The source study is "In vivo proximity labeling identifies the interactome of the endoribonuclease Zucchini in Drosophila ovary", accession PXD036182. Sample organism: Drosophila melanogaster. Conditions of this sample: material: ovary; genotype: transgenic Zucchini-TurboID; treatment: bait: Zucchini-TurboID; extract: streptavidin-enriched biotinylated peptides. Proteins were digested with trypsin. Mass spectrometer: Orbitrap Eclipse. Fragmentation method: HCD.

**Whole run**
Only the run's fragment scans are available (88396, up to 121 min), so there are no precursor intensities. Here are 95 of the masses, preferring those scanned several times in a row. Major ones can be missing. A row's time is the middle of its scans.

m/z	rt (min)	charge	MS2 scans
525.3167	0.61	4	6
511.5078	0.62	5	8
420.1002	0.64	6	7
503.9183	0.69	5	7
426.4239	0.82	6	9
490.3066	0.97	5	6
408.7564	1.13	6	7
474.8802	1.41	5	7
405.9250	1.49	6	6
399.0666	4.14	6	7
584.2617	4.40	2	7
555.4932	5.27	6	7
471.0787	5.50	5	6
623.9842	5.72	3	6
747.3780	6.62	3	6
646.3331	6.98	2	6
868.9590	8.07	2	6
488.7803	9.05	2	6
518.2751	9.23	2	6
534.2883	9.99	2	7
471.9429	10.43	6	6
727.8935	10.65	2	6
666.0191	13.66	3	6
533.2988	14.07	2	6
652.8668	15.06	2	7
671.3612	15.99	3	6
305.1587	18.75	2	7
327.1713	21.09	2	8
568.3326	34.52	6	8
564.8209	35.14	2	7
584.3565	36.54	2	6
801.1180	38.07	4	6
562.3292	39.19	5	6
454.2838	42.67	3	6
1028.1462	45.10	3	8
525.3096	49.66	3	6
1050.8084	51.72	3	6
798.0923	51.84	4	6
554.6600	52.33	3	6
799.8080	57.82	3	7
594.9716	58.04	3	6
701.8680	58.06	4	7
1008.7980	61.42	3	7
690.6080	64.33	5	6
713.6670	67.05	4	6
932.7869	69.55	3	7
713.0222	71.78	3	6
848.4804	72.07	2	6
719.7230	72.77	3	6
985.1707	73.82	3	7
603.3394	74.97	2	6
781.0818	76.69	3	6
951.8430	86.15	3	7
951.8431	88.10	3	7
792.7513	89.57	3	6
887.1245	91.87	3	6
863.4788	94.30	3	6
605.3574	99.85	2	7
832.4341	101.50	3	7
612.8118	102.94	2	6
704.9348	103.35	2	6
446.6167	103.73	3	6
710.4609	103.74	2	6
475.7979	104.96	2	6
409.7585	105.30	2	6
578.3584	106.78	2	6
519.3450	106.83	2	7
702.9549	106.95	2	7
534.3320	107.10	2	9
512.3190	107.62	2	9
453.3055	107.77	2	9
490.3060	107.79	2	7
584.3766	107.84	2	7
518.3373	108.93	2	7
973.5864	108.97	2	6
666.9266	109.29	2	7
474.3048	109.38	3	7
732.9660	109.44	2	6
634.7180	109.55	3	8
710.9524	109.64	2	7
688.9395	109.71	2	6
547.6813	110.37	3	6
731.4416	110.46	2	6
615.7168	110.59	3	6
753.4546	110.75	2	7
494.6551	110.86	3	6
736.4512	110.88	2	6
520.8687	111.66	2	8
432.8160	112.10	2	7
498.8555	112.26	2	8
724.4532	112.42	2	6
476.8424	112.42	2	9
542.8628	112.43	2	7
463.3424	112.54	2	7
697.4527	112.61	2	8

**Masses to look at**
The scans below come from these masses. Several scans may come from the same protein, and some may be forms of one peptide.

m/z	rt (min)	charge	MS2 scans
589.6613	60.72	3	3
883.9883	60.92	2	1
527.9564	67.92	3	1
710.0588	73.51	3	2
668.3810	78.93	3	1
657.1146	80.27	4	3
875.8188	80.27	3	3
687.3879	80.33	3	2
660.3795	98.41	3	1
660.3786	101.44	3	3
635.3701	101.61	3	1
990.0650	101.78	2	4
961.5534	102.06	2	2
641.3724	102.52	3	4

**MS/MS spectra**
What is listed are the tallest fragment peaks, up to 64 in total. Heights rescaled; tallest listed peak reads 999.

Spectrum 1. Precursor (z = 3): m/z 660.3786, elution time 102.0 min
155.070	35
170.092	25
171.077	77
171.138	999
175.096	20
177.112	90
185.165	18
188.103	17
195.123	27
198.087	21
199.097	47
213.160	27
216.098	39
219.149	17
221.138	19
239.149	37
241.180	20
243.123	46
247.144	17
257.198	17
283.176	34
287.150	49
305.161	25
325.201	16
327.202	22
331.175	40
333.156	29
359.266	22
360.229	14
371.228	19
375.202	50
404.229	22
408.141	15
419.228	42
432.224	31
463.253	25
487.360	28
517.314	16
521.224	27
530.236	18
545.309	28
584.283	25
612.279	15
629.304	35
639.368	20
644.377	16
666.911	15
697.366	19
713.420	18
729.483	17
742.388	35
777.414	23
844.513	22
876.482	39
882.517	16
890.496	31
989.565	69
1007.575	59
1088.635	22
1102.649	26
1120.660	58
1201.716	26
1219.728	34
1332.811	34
Rank 1: (cam)-GTGGAFVLVLYDEIKKVL (prob. 0.60)
Protein: ADP,ATP carrier protein (sesB, Q26365), if the peptide is right
What each peak is:
m/z 989.565: y8-H2O
m/z 1007.575: y8
m/z 1120.660: y9
m/z 375.202: GAFV internal
m/z 216.098: b2
m/z 629.304: b7-H2O
m/z 742.388: b8-H2O
m/z 1219.728: y10
m/z 1332.811: y11
m/z 333.156: GGAF internal
m/z 487.360: y4
m/z 213.160: y2-H2O
m/z 521.224: LYDE internal
m/z 1201.716: y10-H2O
m/z 1102.649: y9-H2O
m/z 844.513: y7
m/z 359.266: y3
m/z 198.087: b2-H2O
m/z 371.228: EIK internal
m/z 530.236: b6-H2O
m/z 188.103: a2
m/z 729.483: y6
m/z 882.517: y16++
m/z 666.911: y11++
m/z 408.141: YDE internal
m/z 360.229: FVL internal

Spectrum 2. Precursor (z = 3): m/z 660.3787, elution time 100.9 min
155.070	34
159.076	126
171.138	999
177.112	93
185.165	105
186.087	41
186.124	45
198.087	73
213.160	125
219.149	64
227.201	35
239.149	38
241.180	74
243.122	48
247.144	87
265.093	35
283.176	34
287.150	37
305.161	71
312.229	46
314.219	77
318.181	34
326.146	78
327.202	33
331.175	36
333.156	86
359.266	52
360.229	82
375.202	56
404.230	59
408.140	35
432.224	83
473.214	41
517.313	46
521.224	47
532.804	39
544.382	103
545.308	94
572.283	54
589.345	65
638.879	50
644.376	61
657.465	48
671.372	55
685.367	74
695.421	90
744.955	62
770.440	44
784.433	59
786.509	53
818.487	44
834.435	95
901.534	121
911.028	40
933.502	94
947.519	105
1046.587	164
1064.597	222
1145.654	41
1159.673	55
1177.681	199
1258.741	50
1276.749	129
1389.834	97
Rank 1: GTGGAFVLVLYDEIK(cam)KVL (prob. 0.85); alternatively GTGGAFVLVLYDEIKK(cam)VL (prob. 0.05)
Same sequence; the site is what is uncertain.
Protein: ADP,ATP carrier protein (sesB, Q26365)
What each peak is (first sequence):
m/z 1064.597: y8
m/z 1177.681: y9
m/z 1046.587: y8-H2O
m/z 1276.749: y10
m/z 159.076: b2
m/z 213.160: y2-H2O
m/z 901.534: y7
m/z 544.382: y4
m/z 1389.834: y11
m/z 695.421: y11++
m/z 247.144: FV internal
m/z 333.156: GGAF internal
m/z 360.229: FVL internal
m/z 326.146: b5-H2O
m/z 314.219: K(cam)K internal
m/z 685.367: b8-H2O
m/z 198.087: b3-H2O
m/z 589.345: y9++
m/z 219.149: FV-CO internal
m/z 744.955: y12++
m/z 784.433: b9-H2O
m/z 375.202: GAFV internal
m/z 1159.673: y9-H2O
m/z 572.283: b7-H2O
m/z 786.509: y6
m/z 359.266: y3
m/z 1258.741: y10-H2O
m/z 638.879: y10++
m/z 657.465: y5
m/z 521.224: LYDE internal
m/z 312.229: VLV internal
m/z 818.487: y13++
m/z 473.214: b6-H2O
m/z 186.087: GGA internal
m/z 911.028: y16++
m/z 532.804: y8++
m/z 408.140: YDE internal
m/z 318.181: AFV internal

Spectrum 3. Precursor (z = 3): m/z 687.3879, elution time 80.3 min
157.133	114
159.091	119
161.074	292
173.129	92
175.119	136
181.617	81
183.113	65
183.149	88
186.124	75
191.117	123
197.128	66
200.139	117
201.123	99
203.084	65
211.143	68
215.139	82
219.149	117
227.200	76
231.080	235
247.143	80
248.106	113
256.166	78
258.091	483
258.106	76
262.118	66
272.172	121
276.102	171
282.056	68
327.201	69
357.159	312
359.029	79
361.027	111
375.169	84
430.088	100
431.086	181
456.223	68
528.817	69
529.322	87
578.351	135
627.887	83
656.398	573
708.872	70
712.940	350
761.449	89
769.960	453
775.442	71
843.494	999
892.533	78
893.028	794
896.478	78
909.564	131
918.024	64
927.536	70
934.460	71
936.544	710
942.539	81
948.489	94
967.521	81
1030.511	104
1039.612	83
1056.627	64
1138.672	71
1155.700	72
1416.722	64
Rank 1: (cam)-MSVFNLGVVFGPTLLRPR (prob. 0.90)
Protein: Rho GTPase-activating protein Graf (Graf, X2JDY8)
What each peak is:
m/z 843.494: y15++
m/z 893.028: y16++
m/z 936.544: y17++
m/z 656.398: y12++
m/z 258.091: b2-H2O
m/z 769.960: y14++
m/z 712.940: y13++
m/z 357.159: b3-H2O
m/z 161.074: a1
m/z 276.102: b2
m/z 175.119: y1
m/z 578.351: y10++
m/z 909.564: y8
m/z 272.172: y2
m/z 219.149: VF-CO internal
m/z 248.106: a2
m/z 761.449: y14-NH3++
m/z 529.322: y9++ isotope
m/z 375.169: b3
m/z 627.887: y11++
m/z 1039.612: y9-NH3
m/z 215.139: TL internal
m/z 247.143: VF internal
m/z 892.533: y8-NH3
m/z 256.166: GVV internal
m/z 1155.700: y10
m/z 1138.672: y10-NH3
m/z 927.536: y17-H2O++
m/z 528.817: y9++
m/z 197.128: TL-H2O internal
m/z 262.118: FN internal
m/z 1056.627: y9

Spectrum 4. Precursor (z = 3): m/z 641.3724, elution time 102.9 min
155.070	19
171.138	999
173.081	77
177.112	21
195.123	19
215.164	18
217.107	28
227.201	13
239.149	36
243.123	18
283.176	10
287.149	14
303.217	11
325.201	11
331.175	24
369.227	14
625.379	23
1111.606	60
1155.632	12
Rank 1: GTGGAFVLVLYDEIKKVL (prob. 0.60)
Protein: ADP,ATP carrier protein (sesB, Q26365), if the peptide is right
What each peak is: no ion series assigned

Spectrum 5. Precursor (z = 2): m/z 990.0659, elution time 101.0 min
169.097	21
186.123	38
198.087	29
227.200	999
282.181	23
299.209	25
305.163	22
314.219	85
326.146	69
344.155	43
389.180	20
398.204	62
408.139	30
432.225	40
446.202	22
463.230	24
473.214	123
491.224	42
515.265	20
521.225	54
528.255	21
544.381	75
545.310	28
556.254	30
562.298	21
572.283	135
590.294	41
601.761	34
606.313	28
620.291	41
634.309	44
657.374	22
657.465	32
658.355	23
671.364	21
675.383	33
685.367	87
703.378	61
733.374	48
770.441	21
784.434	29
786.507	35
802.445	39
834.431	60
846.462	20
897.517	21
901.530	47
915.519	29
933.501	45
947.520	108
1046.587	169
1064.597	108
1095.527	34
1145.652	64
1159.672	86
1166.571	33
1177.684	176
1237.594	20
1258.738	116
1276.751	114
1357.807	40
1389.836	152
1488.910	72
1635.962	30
Rank 1: GTGGAFVLVLYDEIK(cam)KVL (prob. 0.35); alternatively GTGGAFVLVLYDEIKK(cam)VL (prob. 0.35)
Same sequence; the site is what is uncertain.
Protein: ADP,ATP carrier protein (sesB, Q26365), if the peptide is right
What each peak is (first sequence):
m/z 1177.684: y9
m/z 1046.587: y8-H2O
m/z 1389.836: y11
m/z 572.283: b7-H2O
m/z 473.214: b6-H2O
m/z 1258.738: y10-H2O
m/z 1276.751: y10
m/z 1064.597: y8
m/z 685.367: b8-H2O
m/z 1159.672: y9-H2O
m/z 314.219: K(cam)K internal
m/z 544.381: y4
m/z 1488.910: y12
m/z 326.146: b5-H2O
m/z 703.378: b8
m/z 521.225: LYDE internal
m/z 901.530: y7
m/z 344.155: b5
m/z 491.224: b6
m/z 590.294: b7
m/z 802.445: b9
m/z 786.507: y6
m/z 675.383: a8
m/z 657.465: y5
m/z 1635.962: y13
m/z 408.139: YDE internal
m/z 915.519: b10
m/z 198.087: b3-H2O
m/z 784.434: b9-H2O
m/z 299.209: IK(cam) internal
m/z 463.230: a6
m/z 562.298: a7
m/z 897.517: b10-H2O

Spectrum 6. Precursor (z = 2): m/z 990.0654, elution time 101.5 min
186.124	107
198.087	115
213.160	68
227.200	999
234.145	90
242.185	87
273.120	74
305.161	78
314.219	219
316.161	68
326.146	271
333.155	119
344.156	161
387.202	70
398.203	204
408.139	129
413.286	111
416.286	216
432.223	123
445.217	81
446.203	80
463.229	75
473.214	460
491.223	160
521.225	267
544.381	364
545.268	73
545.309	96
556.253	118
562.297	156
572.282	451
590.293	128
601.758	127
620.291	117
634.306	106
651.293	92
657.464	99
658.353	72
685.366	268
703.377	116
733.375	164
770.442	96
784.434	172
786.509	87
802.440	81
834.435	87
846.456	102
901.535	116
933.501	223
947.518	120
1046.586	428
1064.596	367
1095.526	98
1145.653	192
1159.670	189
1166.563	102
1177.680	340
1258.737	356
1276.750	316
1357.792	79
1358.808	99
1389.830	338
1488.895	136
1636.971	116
The same neutral mass as scan 2, in a different charge state. A modification may sit on another residue here, which would move the fragments between the two sites. The peaks in common include that scan's y4, y5, y6, y7, y8, y9, y10 and y11.
Rank 1: GTGGAFVLVLYDEIKK(cam)VL (prob. 0.70)
Protein: ADP,ATP carrier protein (sesB, Q26365), if the peptide is right
What each peak is:
m/z 473.214: b6-H2O
m/z 572.282: b7-H2O
m/z 1046.586: y8-H2O
m/z 1064.596: y8
m/z 544.381: y4
m/z 1258.737: y10-H2O
m/z 1177.680: y9
m/z 1389.830: y11
m/z 1276.750: y10
m/z 326.146: b5-H2O
m/z 685.366: b8-H2O
m/z 521.225: LYDE internal
m/z 314.219: KK(cam) internal
m/z 416.286: y3
m/z 1159.670: y9-H2O
m/z 784.434: b9-H2O
m/z 344.156: b5
m/z 491.223: b6
m/z 562.297: a7
m/z 1488.895: y12
m/z 408.139: YDE internal
m/z 590.293: b7
m/z 333.155: GGAF internal
m/z 703.377: b8
m/z 901.535: y7
m/z 198.087: b3-H2O
m/z 413.286: KK(cam)V internal
m/z 657.464: y5
m/z 786.509: y6
m/z 242.185: IK internal
m/z 802.440: b9
m/z 463.229: a6
m/z 273.120: b4
m/z 316.161: a5
m/z 213.160: y2-H2O

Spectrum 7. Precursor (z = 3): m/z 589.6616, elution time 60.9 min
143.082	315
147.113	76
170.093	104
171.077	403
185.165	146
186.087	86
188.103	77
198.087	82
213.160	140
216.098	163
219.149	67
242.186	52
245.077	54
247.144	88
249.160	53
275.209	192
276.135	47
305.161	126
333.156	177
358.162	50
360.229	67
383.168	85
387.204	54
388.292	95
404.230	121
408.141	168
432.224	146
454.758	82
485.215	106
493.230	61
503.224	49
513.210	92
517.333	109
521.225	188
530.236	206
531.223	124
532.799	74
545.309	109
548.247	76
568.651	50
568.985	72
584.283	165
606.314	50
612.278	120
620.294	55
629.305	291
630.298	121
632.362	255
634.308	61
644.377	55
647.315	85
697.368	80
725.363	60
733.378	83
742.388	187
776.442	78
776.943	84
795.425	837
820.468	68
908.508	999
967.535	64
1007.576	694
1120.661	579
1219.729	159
Rank 1: unidentified

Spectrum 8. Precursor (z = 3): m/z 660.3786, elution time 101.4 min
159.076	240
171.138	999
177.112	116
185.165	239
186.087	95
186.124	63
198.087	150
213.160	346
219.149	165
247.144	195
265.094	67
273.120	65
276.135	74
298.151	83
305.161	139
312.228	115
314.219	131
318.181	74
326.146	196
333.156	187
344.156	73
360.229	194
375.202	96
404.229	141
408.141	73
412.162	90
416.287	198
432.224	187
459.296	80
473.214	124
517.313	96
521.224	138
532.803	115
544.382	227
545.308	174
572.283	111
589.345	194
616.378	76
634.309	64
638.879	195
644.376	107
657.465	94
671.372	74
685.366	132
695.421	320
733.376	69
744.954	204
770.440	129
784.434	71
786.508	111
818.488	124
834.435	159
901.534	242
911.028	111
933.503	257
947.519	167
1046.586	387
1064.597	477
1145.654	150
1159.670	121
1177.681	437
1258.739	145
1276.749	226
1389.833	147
The same precursor as scan 2. A modification may sit on another residue here, which would move the fragments between the two sites. The peaks in common include scan 2's y9++, y10, y10++, y11, y11++, y12++, y13++ and y16++.
Rank 1: GTGGAFVLVLYDEIKK(cam)VL (prob. 0.70)
Protein: ADP,ATP carrier protein (sesB, Q26365), if the peptide is right
What each peak is:
m/z 1064.597: y8
m/z 1177.681: y9
m/z 1046.586: y8-H2O
m/z 213.160: y2-H2O
m/z 695.421: y11++
m/z 901.534: y7
m/z 159.076: b2
m/z 544.382: y4
m/z 1276.749: y10
m/z 744.954: y12++
m/z 416.287: y3
m/z 326.146: b5-H2O
m/z 638.879: y10++
m/z 247.144: FV internal
m/z 360.229: FVL internal
m/z 589.345: y9++
m/z 333.156: GGAF internal
m/z 219.149: FV-CO internal
m/z 198.087: b3-H2O
m/z 1389.833: y11
m/z 1258.739: y10-H2O
m/z 521.224: LYDE internal
m/z 685.366: b8-H2O
m/z 314.219: KK(cam) internal
m/z 818.488: y13++
m/z 473.214: b6-H2O
m/z 1159.670: y9-H2O
m/z 532.803: y8++
m/z 312.228: VLV internal
m/z 572.283: b7-H2O
m/z 911.028: y16++
m/z 786.508: y6
m/z 375.202: GAFV internal
m/z 186.087: GGA internal
m/z 657.465: y5
m/z 459.296: FVLV internal
m/z 276.135: GAF internal
m/z 318.181: AFV internal
m/z 344.156: b5
m/z 408.141: YDE internal
m/z 784.434: b9-H2O
m/z 273.120: b4

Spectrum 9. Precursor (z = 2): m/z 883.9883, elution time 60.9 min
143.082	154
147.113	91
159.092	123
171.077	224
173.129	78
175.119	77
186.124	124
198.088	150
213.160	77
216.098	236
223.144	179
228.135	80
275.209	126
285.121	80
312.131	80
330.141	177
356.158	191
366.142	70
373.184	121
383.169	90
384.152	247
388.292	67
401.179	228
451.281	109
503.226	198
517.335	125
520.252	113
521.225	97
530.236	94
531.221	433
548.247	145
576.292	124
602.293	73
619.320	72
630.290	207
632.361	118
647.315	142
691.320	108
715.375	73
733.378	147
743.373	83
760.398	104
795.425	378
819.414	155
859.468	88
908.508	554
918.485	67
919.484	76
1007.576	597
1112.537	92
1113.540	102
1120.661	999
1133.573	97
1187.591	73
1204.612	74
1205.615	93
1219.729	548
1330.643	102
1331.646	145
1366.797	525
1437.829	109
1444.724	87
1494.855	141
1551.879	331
Rank 1: unassigned

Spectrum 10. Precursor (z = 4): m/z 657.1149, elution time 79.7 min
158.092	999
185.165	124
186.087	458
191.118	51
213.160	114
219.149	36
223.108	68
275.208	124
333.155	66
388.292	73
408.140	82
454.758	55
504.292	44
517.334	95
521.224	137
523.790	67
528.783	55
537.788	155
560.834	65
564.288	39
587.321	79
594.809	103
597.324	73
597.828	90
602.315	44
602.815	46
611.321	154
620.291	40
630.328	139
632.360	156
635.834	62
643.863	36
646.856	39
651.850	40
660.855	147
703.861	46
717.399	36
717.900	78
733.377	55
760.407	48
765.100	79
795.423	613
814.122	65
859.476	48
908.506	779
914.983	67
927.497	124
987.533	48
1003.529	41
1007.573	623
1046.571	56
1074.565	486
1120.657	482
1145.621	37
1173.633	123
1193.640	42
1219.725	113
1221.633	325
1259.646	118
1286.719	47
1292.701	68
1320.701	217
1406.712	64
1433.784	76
Rank 1: (cam)-GAFSNILRGTGGAFVLVLYDEIKK (prob. 0.65)
Protein: ADP,ATP carrier protein (sesB, Q26365), if the peptide is right
What each peak is:
m/z 158.092: a2
m/z 908.506: y7
m/z 1007.573: y8
m/z 795.423: y6
m/z 1074.565: b10
m/z 1120.657: y9
m/z 186.087: b2
m/z 632.360: y5
m/z 537.788: b10++
m/z 630.328: b13++
m/z 521.224: LYDE internal
m/z 185.165: VL-CO internal
m/z 275.208: y2
m/z 1259.646: b13
m/z 213.160: VL internal
m/z 1219.725: y10
m/z 594.809: b12++
m/z 517.334: y4
m/z 408.140: YDE internal
m/z 765.100: y21+++
m/z 388.292: y3
m/z 333.155: b3
m/z 560.834: y9++
m/z 814.122: y22+++
m/z 1406.712: b14
m/z 1046.571: a10
m/z 454.758: y7++
m/z 528.783: b10-H2O++
m/z 859.476: b17++
m/z 703.861: b14++
m/z 504.292: y8++

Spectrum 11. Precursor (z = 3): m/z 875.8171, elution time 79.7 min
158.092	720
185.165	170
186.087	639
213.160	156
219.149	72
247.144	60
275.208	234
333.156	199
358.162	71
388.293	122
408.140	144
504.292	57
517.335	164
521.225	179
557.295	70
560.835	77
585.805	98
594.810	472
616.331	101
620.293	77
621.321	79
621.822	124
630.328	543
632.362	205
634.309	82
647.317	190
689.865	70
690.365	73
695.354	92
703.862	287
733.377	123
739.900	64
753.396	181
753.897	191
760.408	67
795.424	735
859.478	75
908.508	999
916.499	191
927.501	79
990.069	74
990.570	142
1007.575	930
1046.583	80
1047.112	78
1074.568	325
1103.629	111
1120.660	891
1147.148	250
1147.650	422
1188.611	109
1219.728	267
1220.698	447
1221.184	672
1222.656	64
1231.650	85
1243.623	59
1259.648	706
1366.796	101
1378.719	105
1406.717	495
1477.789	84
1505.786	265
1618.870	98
Rank 1: (cam)-GAFSNILRGTGGAFVLVLYDEIKK (prob. 0.60)
Protein: ADP,ATP carrier protein (sesB, Q26365), if the peptide is right
What each peak is:
m/z 908.508: y7
m/z 1007.575: y8
m/z 1120.660: y9
m/z 795.424: y6
m/z 158.092: a2
m/z 1259.648: b13
m/z 186.087: b2
m/z 630.328: b13++
m/z 1406.717: b14
m/z 594.810: b12++
m/z 1147.650: y21++ isotope
m/z 1074.568: b10
m/z 703.862: b14++
m/z 1219.728: y10
m/z 1505.786: b15
m/z 1147.148: y21++
m/z 275.208: y2
m/z 632.362: y5
m/z 333.156: b3
m/z 753.897: b15++ isotope
m/z 916.499: b8
m/z 647.317: b6
m/z 753.396: b15++
m/z 521.225: LYDE internal
m/z 185.165: VL-CO internal
m/z 517.335: y4
m/z 213.160: VL internal
m/z 408.140: YDE internal
m/z 990.570: y18++ isotope
m/z 388.293: y3
m/z 1103.629: y20++
m/z 1188.611: b12
m/z 1378.719: a14
m/z 1366.796: y11
m/z 585.805: b12-H2O++
m/z 1618.870: b16
m/z 695.354: b14-NH3++
m/z 1231.650: b23-NH3++
m/z 1477.789: a15
m/z 621.321: b13-H2O++
m/z 560.835: y9++
m/z 859.478: b17++
m/z 990.069: y18++
m/z 219.149: FV-CO internal
m/z 358.162: DEI internal
m/z 557.295: b11-H2O++
m/z 247.144: FV internal
m/z 504.292: y8++

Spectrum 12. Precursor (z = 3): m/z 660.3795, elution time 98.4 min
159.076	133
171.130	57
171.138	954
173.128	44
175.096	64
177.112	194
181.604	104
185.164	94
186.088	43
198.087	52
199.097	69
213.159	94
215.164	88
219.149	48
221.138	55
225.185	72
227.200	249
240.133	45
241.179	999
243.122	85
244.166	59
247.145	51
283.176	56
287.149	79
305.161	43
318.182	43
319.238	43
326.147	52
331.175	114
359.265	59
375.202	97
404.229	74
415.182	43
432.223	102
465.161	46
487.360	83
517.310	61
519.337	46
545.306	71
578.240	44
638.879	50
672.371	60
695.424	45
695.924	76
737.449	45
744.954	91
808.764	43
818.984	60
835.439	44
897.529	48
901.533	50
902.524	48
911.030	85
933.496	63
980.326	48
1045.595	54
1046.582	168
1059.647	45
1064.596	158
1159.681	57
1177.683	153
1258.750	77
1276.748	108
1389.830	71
Rank 1: GTGGAFVLVLYDE(cam)IKKVL (prob. 0.30); alternatively GTGGAFVLVLYD(cam)EIKKVL (prob. 0.30); alternatively GTGGAFVLVLYDEIK(cam)KVL (prob. 0.10)
Same sequence; the site is what is uncertain.
Protein: ADP,ATP carrier protein (sesB, Q26365), if the peptide is right
What each peak is (first sequence):
m/z 1046.582: y8-H2O
m/z 1064.596: y8
m/z 1177.683: y9
m/z 159.076: b2
m/z 1276.748: y10
m/z 375.202: GAFV internal
m/z 213.159: y2-H2O
m/z 744.954: y12++
m/z 911.030: y16++
m/z 487.360: y4
m/z 1258.750: y10-H2O
m/z 695.924: y11++ isotope
m/z 1389.830: y11
m/z 359.265: y3
m/z 1159.681: y9-H2O
m/z 198.087: b3-H2O
m/z 326.147: b5-H2O
m/z 901.533: y7
m/z 638.879: y10++
m/z 902.524: y16-NH3++
m/z 465.161: YDE(cam) internal
m/z 695.424: y11++
m/z 186.088: GGA internal
m/z 318.182: AFV internal
m/z 415.182: DE(cam)I internal

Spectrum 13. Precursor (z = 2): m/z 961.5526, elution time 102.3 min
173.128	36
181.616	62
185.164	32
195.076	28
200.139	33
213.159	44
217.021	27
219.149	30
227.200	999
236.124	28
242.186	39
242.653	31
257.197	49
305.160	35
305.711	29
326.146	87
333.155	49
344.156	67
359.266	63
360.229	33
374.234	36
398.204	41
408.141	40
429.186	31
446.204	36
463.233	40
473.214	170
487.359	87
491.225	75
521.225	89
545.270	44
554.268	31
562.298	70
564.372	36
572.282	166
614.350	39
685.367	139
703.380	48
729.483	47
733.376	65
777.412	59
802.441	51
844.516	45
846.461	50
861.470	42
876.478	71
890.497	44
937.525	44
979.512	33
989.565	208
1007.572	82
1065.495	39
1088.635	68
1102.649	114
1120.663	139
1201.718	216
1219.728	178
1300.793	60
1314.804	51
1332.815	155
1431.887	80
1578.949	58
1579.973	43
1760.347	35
Compared with scan 2, the neutral mass is about 57.02 Da lighter. Recurring here: that scan's y3. Moved by the same mass: scan 2's y4 to 487.359, y6 to 729.483, y7 to 844.516, y8 to 1007.572, y9 to 1120.663.
Rank 1: GTGGAFVLVLYDEIKKVL (prob. 0.99)
Protein: ADP,ATP carrier protein (sesB, Q26365)
What each peak is:
m/z 1201.718: y10-H2O
m/z 989.565: y8-H2O
m/z 1219.728: y10
m/z 473.214: b6-H2O
m/z 572.282: b7-H2O
m/z 1332.815: y11
m/z 685.367: b8-H2O
m/z 1120.663: y9
m/z 1102.649: y9-H2O
m/z 521.225: LYDE internal
m/z 487.359: y4
m/z 326.146: b5-H2O
m/z 1007.572: y8
m/z 1431.887: y12
m/z 491.225: b6
m/z 344.156: b5
m/z 359.266: y3
m/z 1578.949: y13
m/z 1314.804: y11-H2O
m/z 802.441: b9
m/z 846.461: b16++
m/z 257.197: KK internal
m/z 333.155: GGAF internal
m/z 703.380: b8
m/z 729.483: y6
m/z 844.516: y7
m/z 213.159: y2-H2O
m/z 408.141: YDE internal
m/z 242.186: IK internal
m/z 360.229: FVL internal

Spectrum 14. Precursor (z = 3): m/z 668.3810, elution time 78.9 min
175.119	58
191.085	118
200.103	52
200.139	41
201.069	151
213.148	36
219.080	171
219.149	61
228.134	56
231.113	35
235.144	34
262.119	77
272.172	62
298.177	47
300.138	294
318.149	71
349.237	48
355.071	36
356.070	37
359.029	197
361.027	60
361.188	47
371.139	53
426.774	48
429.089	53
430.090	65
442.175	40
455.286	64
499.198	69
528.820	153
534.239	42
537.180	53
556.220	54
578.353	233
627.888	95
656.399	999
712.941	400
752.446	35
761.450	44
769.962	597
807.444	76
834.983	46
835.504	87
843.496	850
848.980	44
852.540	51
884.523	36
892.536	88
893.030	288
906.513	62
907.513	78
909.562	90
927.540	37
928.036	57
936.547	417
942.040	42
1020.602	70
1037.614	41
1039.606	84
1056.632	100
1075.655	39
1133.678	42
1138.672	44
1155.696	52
Against scan 3, this peptide measures about 57.02 Da lighter. Recurring here: that scan's y10++, y11++, y12++, y13++, y14++, y15++, y16++ and y17++. Shifted by that mass: scan 3's b2 to 219.080, b3 to 318.149.
Rank 1: MSVFNLGVVFGPTLLRPR (prob. 0.99)
Protein: Rho GTPase-activating protein Graf (Graf, X2JDY8)
What each peak is:
m/z 656.399: y12++
m/z 843.496: y15++
m/z 769.962: y14++
m/z 936.547: y17++
m/z 712.941: y13++
m/z 300.138: b3-H2O
m/z 893.030: y16++
m/z 578.353: y10++
m/z 219.080: b2
m/z 528.820: y9++
m/z 201.069: b2-H2O
m/z 191.085: a2
m/z 1056.632: y9
m/z 627.888: y11++
m/z 909.562: y8
m/z 892.536: y8-NH3
m/z 1039.606: y9-NH3
m/z 262.119: FN internal
m/z 318.149: b3
m/z 455.286: y8++
m/z 272.172: y2
m/z 175.119: y1
m/z 928.036: y17-NH3++
m/z 228.134: NL internal
m/z 1155.696: y10
m/z 852.540: y7
m/z 426.774: y7++
m/z 361.188: VFN internal
m/z 834.983: y15-NH3++
m/z 761.450: y14-NH3++
m/z 1138.672: y10-NH3
m/z 200.139: NL-CO internal
m/z 927.540: y17-H2O++
m/z 884.523: y16-NH3++

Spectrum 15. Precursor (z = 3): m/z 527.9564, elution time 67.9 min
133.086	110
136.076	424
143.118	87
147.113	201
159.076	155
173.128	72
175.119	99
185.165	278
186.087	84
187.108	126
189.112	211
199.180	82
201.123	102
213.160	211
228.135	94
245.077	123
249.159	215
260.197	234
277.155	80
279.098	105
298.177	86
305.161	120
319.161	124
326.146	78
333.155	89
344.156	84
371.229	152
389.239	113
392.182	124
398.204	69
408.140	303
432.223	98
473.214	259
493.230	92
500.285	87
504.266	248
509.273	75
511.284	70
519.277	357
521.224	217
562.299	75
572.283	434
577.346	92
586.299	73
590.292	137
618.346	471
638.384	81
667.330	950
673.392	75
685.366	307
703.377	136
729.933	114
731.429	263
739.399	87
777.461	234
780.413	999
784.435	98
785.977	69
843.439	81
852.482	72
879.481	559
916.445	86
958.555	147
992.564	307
Compared with scan 13, the neutral mass is about 340.24 Da lighter. Recurring here: scan 13's b5 and b8. Moved by the same mass: scan 13's y4 to 147.113 (y1 here), y6 to 389.239 (y3 here), y7 to 504.266 (y4 here), y8 to 667.330 (y5 here), y9 to 780.413 (y6 here).
Rank 1: GTGGAFVLVLYDEIK (prob. 0.99)
Protein: ADP,ATP carrier protein (sesB, Q26365)
What each peak is:
m/z 780.413: y6
m/z 667.330: y5
m/z 879.481: y7
m/z 572.283: b7-H2O
m/z 136.076: immonium Y
m/z 685.366: b8-H2O
m/z 992.564: y8
m/z 408.140: YDE internal
m/z 185.165: VL-CO internal
m/z 473.214: b6-H2O
m/z 504.266: y4
m/z 260.197: y2
m/z 521.224: LYDE internal
m/z 249.159: LY-CO internal
m/z 213.160: VL internal
m/z 147.113: y1
m/z 159.076: b2
m/z 371.229: y3-H2O
m/z 590.292: b7
m/z 703.377: b8
m/z 392.182: LYD internal
m/z 245.077: DE internal
m/z 389.239: y3
m/z 279.098: YD internal
m/z 784.435: b9-H2O
m/z 333.155: GGAF internal
m/z 344.156: b5
m/z 186.087: GGA internal
m/z 277.155: LY internal
m/z 326.146: b5-H2O
m/z 562.299: a7
Apparently also in the isolation window: VDPSIIGGLIVSIGDK (3+), giving y3 319.161, y5 519.277, y6 618.346, y7 731.429, b8 739.399, b9 852.482, y10 958.555

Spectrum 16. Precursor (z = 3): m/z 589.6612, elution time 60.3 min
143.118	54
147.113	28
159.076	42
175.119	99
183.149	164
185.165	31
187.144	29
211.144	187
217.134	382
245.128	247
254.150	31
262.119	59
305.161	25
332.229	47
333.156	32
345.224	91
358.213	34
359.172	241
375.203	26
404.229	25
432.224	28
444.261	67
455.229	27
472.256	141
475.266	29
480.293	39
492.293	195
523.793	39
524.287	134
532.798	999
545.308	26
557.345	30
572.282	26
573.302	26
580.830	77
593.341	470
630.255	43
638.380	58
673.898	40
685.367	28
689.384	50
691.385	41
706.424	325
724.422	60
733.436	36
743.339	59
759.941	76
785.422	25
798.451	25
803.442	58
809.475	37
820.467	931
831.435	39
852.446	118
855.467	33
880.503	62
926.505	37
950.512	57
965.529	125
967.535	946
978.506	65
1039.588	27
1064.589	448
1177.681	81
Relative to scan 13, the neutral mass is about 155.13 Da lighter. Shifted by that mass: that scan's y4 to 332.229 (y2 here), y7 to 689.384 (y5 here), y8 to 852.446 (y6 here), y9 to 965.529 (y7 here), y10 to 1064.589 (y8 here).
Rank 1: GTGGAFVLVLYDEIK(cam)K (prob. 0.85)
Protein: ADP,ATP carrier protein (sesB, Q26365)
What each peak is:
m/z 532.798: y8++
m/z 1064.589: y8
m/z 524.287: y8-NH3++
m/z 965.529: y7
m/z 852.446: y6
m/z 1177.681: y9
m/z 580.830: y9-NH3++
m/z 689.384: y5
m/z 332.229: y2
m/z 159.076: b2
m/z 523.793: y8-H2O++
m/z 333.156: GGAF internal
m/z 685.367: b8-H2O
m/z 147.113: y1
m/z 572.282: b7-H2O
m/z 375.203: GAFV internal

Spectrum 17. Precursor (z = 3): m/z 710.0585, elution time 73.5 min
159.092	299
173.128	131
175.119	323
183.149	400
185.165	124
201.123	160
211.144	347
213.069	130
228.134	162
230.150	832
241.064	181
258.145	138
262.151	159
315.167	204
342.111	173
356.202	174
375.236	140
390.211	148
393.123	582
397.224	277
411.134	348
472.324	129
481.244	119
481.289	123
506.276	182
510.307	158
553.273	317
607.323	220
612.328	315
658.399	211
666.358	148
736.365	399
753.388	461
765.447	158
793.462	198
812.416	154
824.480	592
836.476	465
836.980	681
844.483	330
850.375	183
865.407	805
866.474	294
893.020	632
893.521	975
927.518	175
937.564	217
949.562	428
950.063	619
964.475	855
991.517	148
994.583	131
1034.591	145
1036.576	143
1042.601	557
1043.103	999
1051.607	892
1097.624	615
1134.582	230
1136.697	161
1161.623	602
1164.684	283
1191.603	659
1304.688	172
Rank 1: RVPQMVLLGGIVEETMLSR (prob. 0.99)
Protein: Large ribosomal subunit protein uL10m (mRpL10, Q9VPL3)
What each peak is:
m/z 1051.607: b10
m/z 964.475: y8
m/z 865.407: y7
m/z 1191.603: y11
m/z 824.480: b7
m/z 736.365: y6
m/z 175.119: y1
m/z 612.328: b5
m/z 1164.684: b11
m/z 1134.582: y10
m/z 607.323: y5
m/z 937.564: b8
m/z 506.276: y4
m/z 356.202: b6++
m/z 1304.688: y12
m/z 228.134: LGG internal
m/z 1136.697: a11
m/z 262.151: y2
m/z 375.236: y3
m/z 994.583: b9
m/z 481.289: b4

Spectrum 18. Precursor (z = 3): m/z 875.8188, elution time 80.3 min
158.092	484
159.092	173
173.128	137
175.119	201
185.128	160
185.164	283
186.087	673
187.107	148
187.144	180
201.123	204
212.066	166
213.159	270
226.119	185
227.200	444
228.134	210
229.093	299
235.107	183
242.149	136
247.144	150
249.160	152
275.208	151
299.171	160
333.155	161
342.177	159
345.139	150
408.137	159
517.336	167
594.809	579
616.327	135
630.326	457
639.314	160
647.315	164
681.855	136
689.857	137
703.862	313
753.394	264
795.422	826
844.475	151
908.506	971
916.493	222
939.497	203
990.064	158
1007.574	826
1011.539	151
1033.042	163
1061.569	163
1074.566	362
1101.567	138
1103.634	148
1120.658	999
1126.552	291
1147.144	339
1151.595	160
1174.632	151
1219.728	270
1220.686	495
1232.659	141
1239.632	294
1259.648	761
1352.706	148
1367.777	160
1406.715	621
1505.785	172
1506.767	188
Rank 1: (cam)-GAFSNILRGTGGAFVLVLYDEIKK (prob. 0.65)
Protein: ADP,ATP carrier protein (sesB, Q26365), if the peptide is right
What each peak is:
m/z 1120.658: y9
m/z 908.506: y7
m/z 795.422: y6
m/z 1007.574: y8
m/z 1259.648: b13
m/z 186.087: b2
m/z 1406.715: b14
m/z 594.809: b12++
m/z 1220.686: y22++
m/z 158.092: a2
m/z 630.326: b13++
m/z 1074.566: b10
m/z 1147.144: y21++
m/z 703.862: b14++
m/z 185.164: VL-CO internal
m/z 213.159: VL internal
m/z 1219.728: y10
m/z 753.394: b15++
m/z 916.493: b8
m/z 228.134: NI internal
m/z 235.107: FS internal
m/z 1505.785: b15
m/z 517.336: y4
m/z 647.315: b6
m/z 333.155: b3
m/z 408.137: YDE internal
m/z 990.064: y18++
m/z 275.208: y2
m/z 247.144: FV internal
m/z 1103.634: y20++

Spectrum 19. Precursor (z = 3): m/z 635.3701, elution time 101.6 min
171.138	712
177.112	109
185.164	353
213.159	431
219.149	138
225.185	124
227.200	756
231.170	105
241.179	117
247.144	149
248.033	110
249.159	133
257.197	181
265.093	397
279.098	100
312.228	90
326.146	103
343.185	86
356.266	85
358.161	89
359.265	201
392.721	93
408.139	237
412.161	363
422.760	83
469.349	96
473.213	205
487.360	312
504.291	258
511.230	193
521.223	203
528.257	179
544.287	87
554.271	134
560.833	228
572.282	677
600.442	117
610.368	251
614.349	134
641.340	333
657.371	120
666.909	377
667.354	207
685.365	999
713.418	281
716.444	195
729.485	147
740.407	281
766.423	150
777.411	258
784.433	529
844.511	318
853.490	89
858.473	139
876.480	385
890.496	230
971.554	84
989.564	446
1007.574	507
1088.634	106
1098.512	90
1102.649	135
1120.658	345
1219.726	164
Relative to scan 13, this peptide measures about 18.00 Da lighter. The peaks in common include that scan's y3, y4, y6, y7, y8, y9 and y10. Shifted by that mass: that scan's b5 to 326.146, b6 to 473.213, b8 to 685.365, b9 to 784.433.
Rank 1: GT(-h2o)GGAFVLVLYDEIKKVL (prob. 0.85)
Protein: ADP,ATP carrier protein (sesB, Q26365)
What each peak is:
m/z 685.365: b8
m/z 572.282: b7
m/z 784.433: b9
m/z 1007.574: y8
m/z 989.564: y8-H2O
m/z 213.159: y2-H2O
m/z 666.909: y11++
m/z 1120.658: y9
m/z 844.511: y7
m/z 487.360: y4
m/z 504.291: y8++
m/z 610.368: y10++
m/z 408.139: YDE internal
m/z 560.833: y9++
m/z 667.354: b8-H2O
m/z 473.213: b6
m/z 521.223: LYDE internal
m/z 359.265: y3
m/z 716.444: y12++
m/z 257.197: KK internal
m/z 1219.726: y10
m/z 766.423: b9-H2O
m/z 247.144: FV internal
m/z 729.485: y6
m/z 219.149: FV-CO internal
m/z 1102.649: y9-H2O
m/z 554.271: b7-H2O
m/z 657.371: a8
m/z 600.442: y5
m/z 231.170: y2
m/z 326.146: b5
m/z 279.098: YD internal
m/z 469.349: y4-H2O
m/z 312.228: VLV internal
m/z 358.161: DEI internal
m/z 544.287: a7
m/z 356.266: KKV internal
m/z 422.760: y7++

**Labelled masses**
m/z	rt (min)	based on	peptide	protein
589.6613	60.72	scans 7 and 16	GTGGAFVLVLYDEIK(cam)K	sesB
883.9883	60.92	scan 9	unknown	-
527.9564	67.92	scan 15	GTGGAFVLVLYDEIK	sesB
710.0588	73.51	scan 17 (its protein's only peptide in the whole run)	RVPQMVLLGGIVEETMLSR	mRpL10 (rests on one peptide)
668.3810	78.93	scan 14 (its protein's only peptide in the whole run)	MSVFNLGVVFGPTLLRPR	Graf (rests on one peptide)
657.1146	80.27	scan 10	(cam)-GAFSNILRGTGGAFVLVLYDEIKK (uncertain)	sesB, if the peptide is right
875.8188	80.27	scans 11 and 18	(cam)-GAFSNILRGTGGAFVLVLYDEIKK (uncertain)	sesB, if the peptide is right
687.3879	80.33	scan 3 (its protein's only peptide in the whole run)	(cam)-MSVFNLGVVFGPTLLRPR	Graf (rests on one peptide)
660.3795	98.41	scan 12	GTGGAFVLVLYDE(cam)IKKVL (only a guess)	sesB, if the peptide is right
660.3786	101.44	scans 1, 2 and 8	GTGGAFVLVLYDEIK(cam)KVL (site uncertain)	sesB
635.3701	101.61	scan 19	GT(-h2o)GGAFVLVLYDEIKKVL	sesB
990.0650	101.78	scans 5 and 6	GTGGAFVLVLYDEIKK(cam)VL (uncertain)	sesB, if the peptide is right
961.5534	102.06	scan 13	GTGGAFVLVLYDEIKKVL	sesB
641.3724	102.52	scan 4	GTGGAFVLVLYDEIKKVL (uncertain)	sesB, if the peptide is right

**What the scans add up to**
- Scans 2, 13, 15, 16 and 19: 3 peptides of ADP,ATP carrier protein (sesB, Q26365). These scans cover residues 295-312 of its 312 residues. Scans 1, 4, 5, 6, 8, 10, 11, 12 and 18 may belong here too.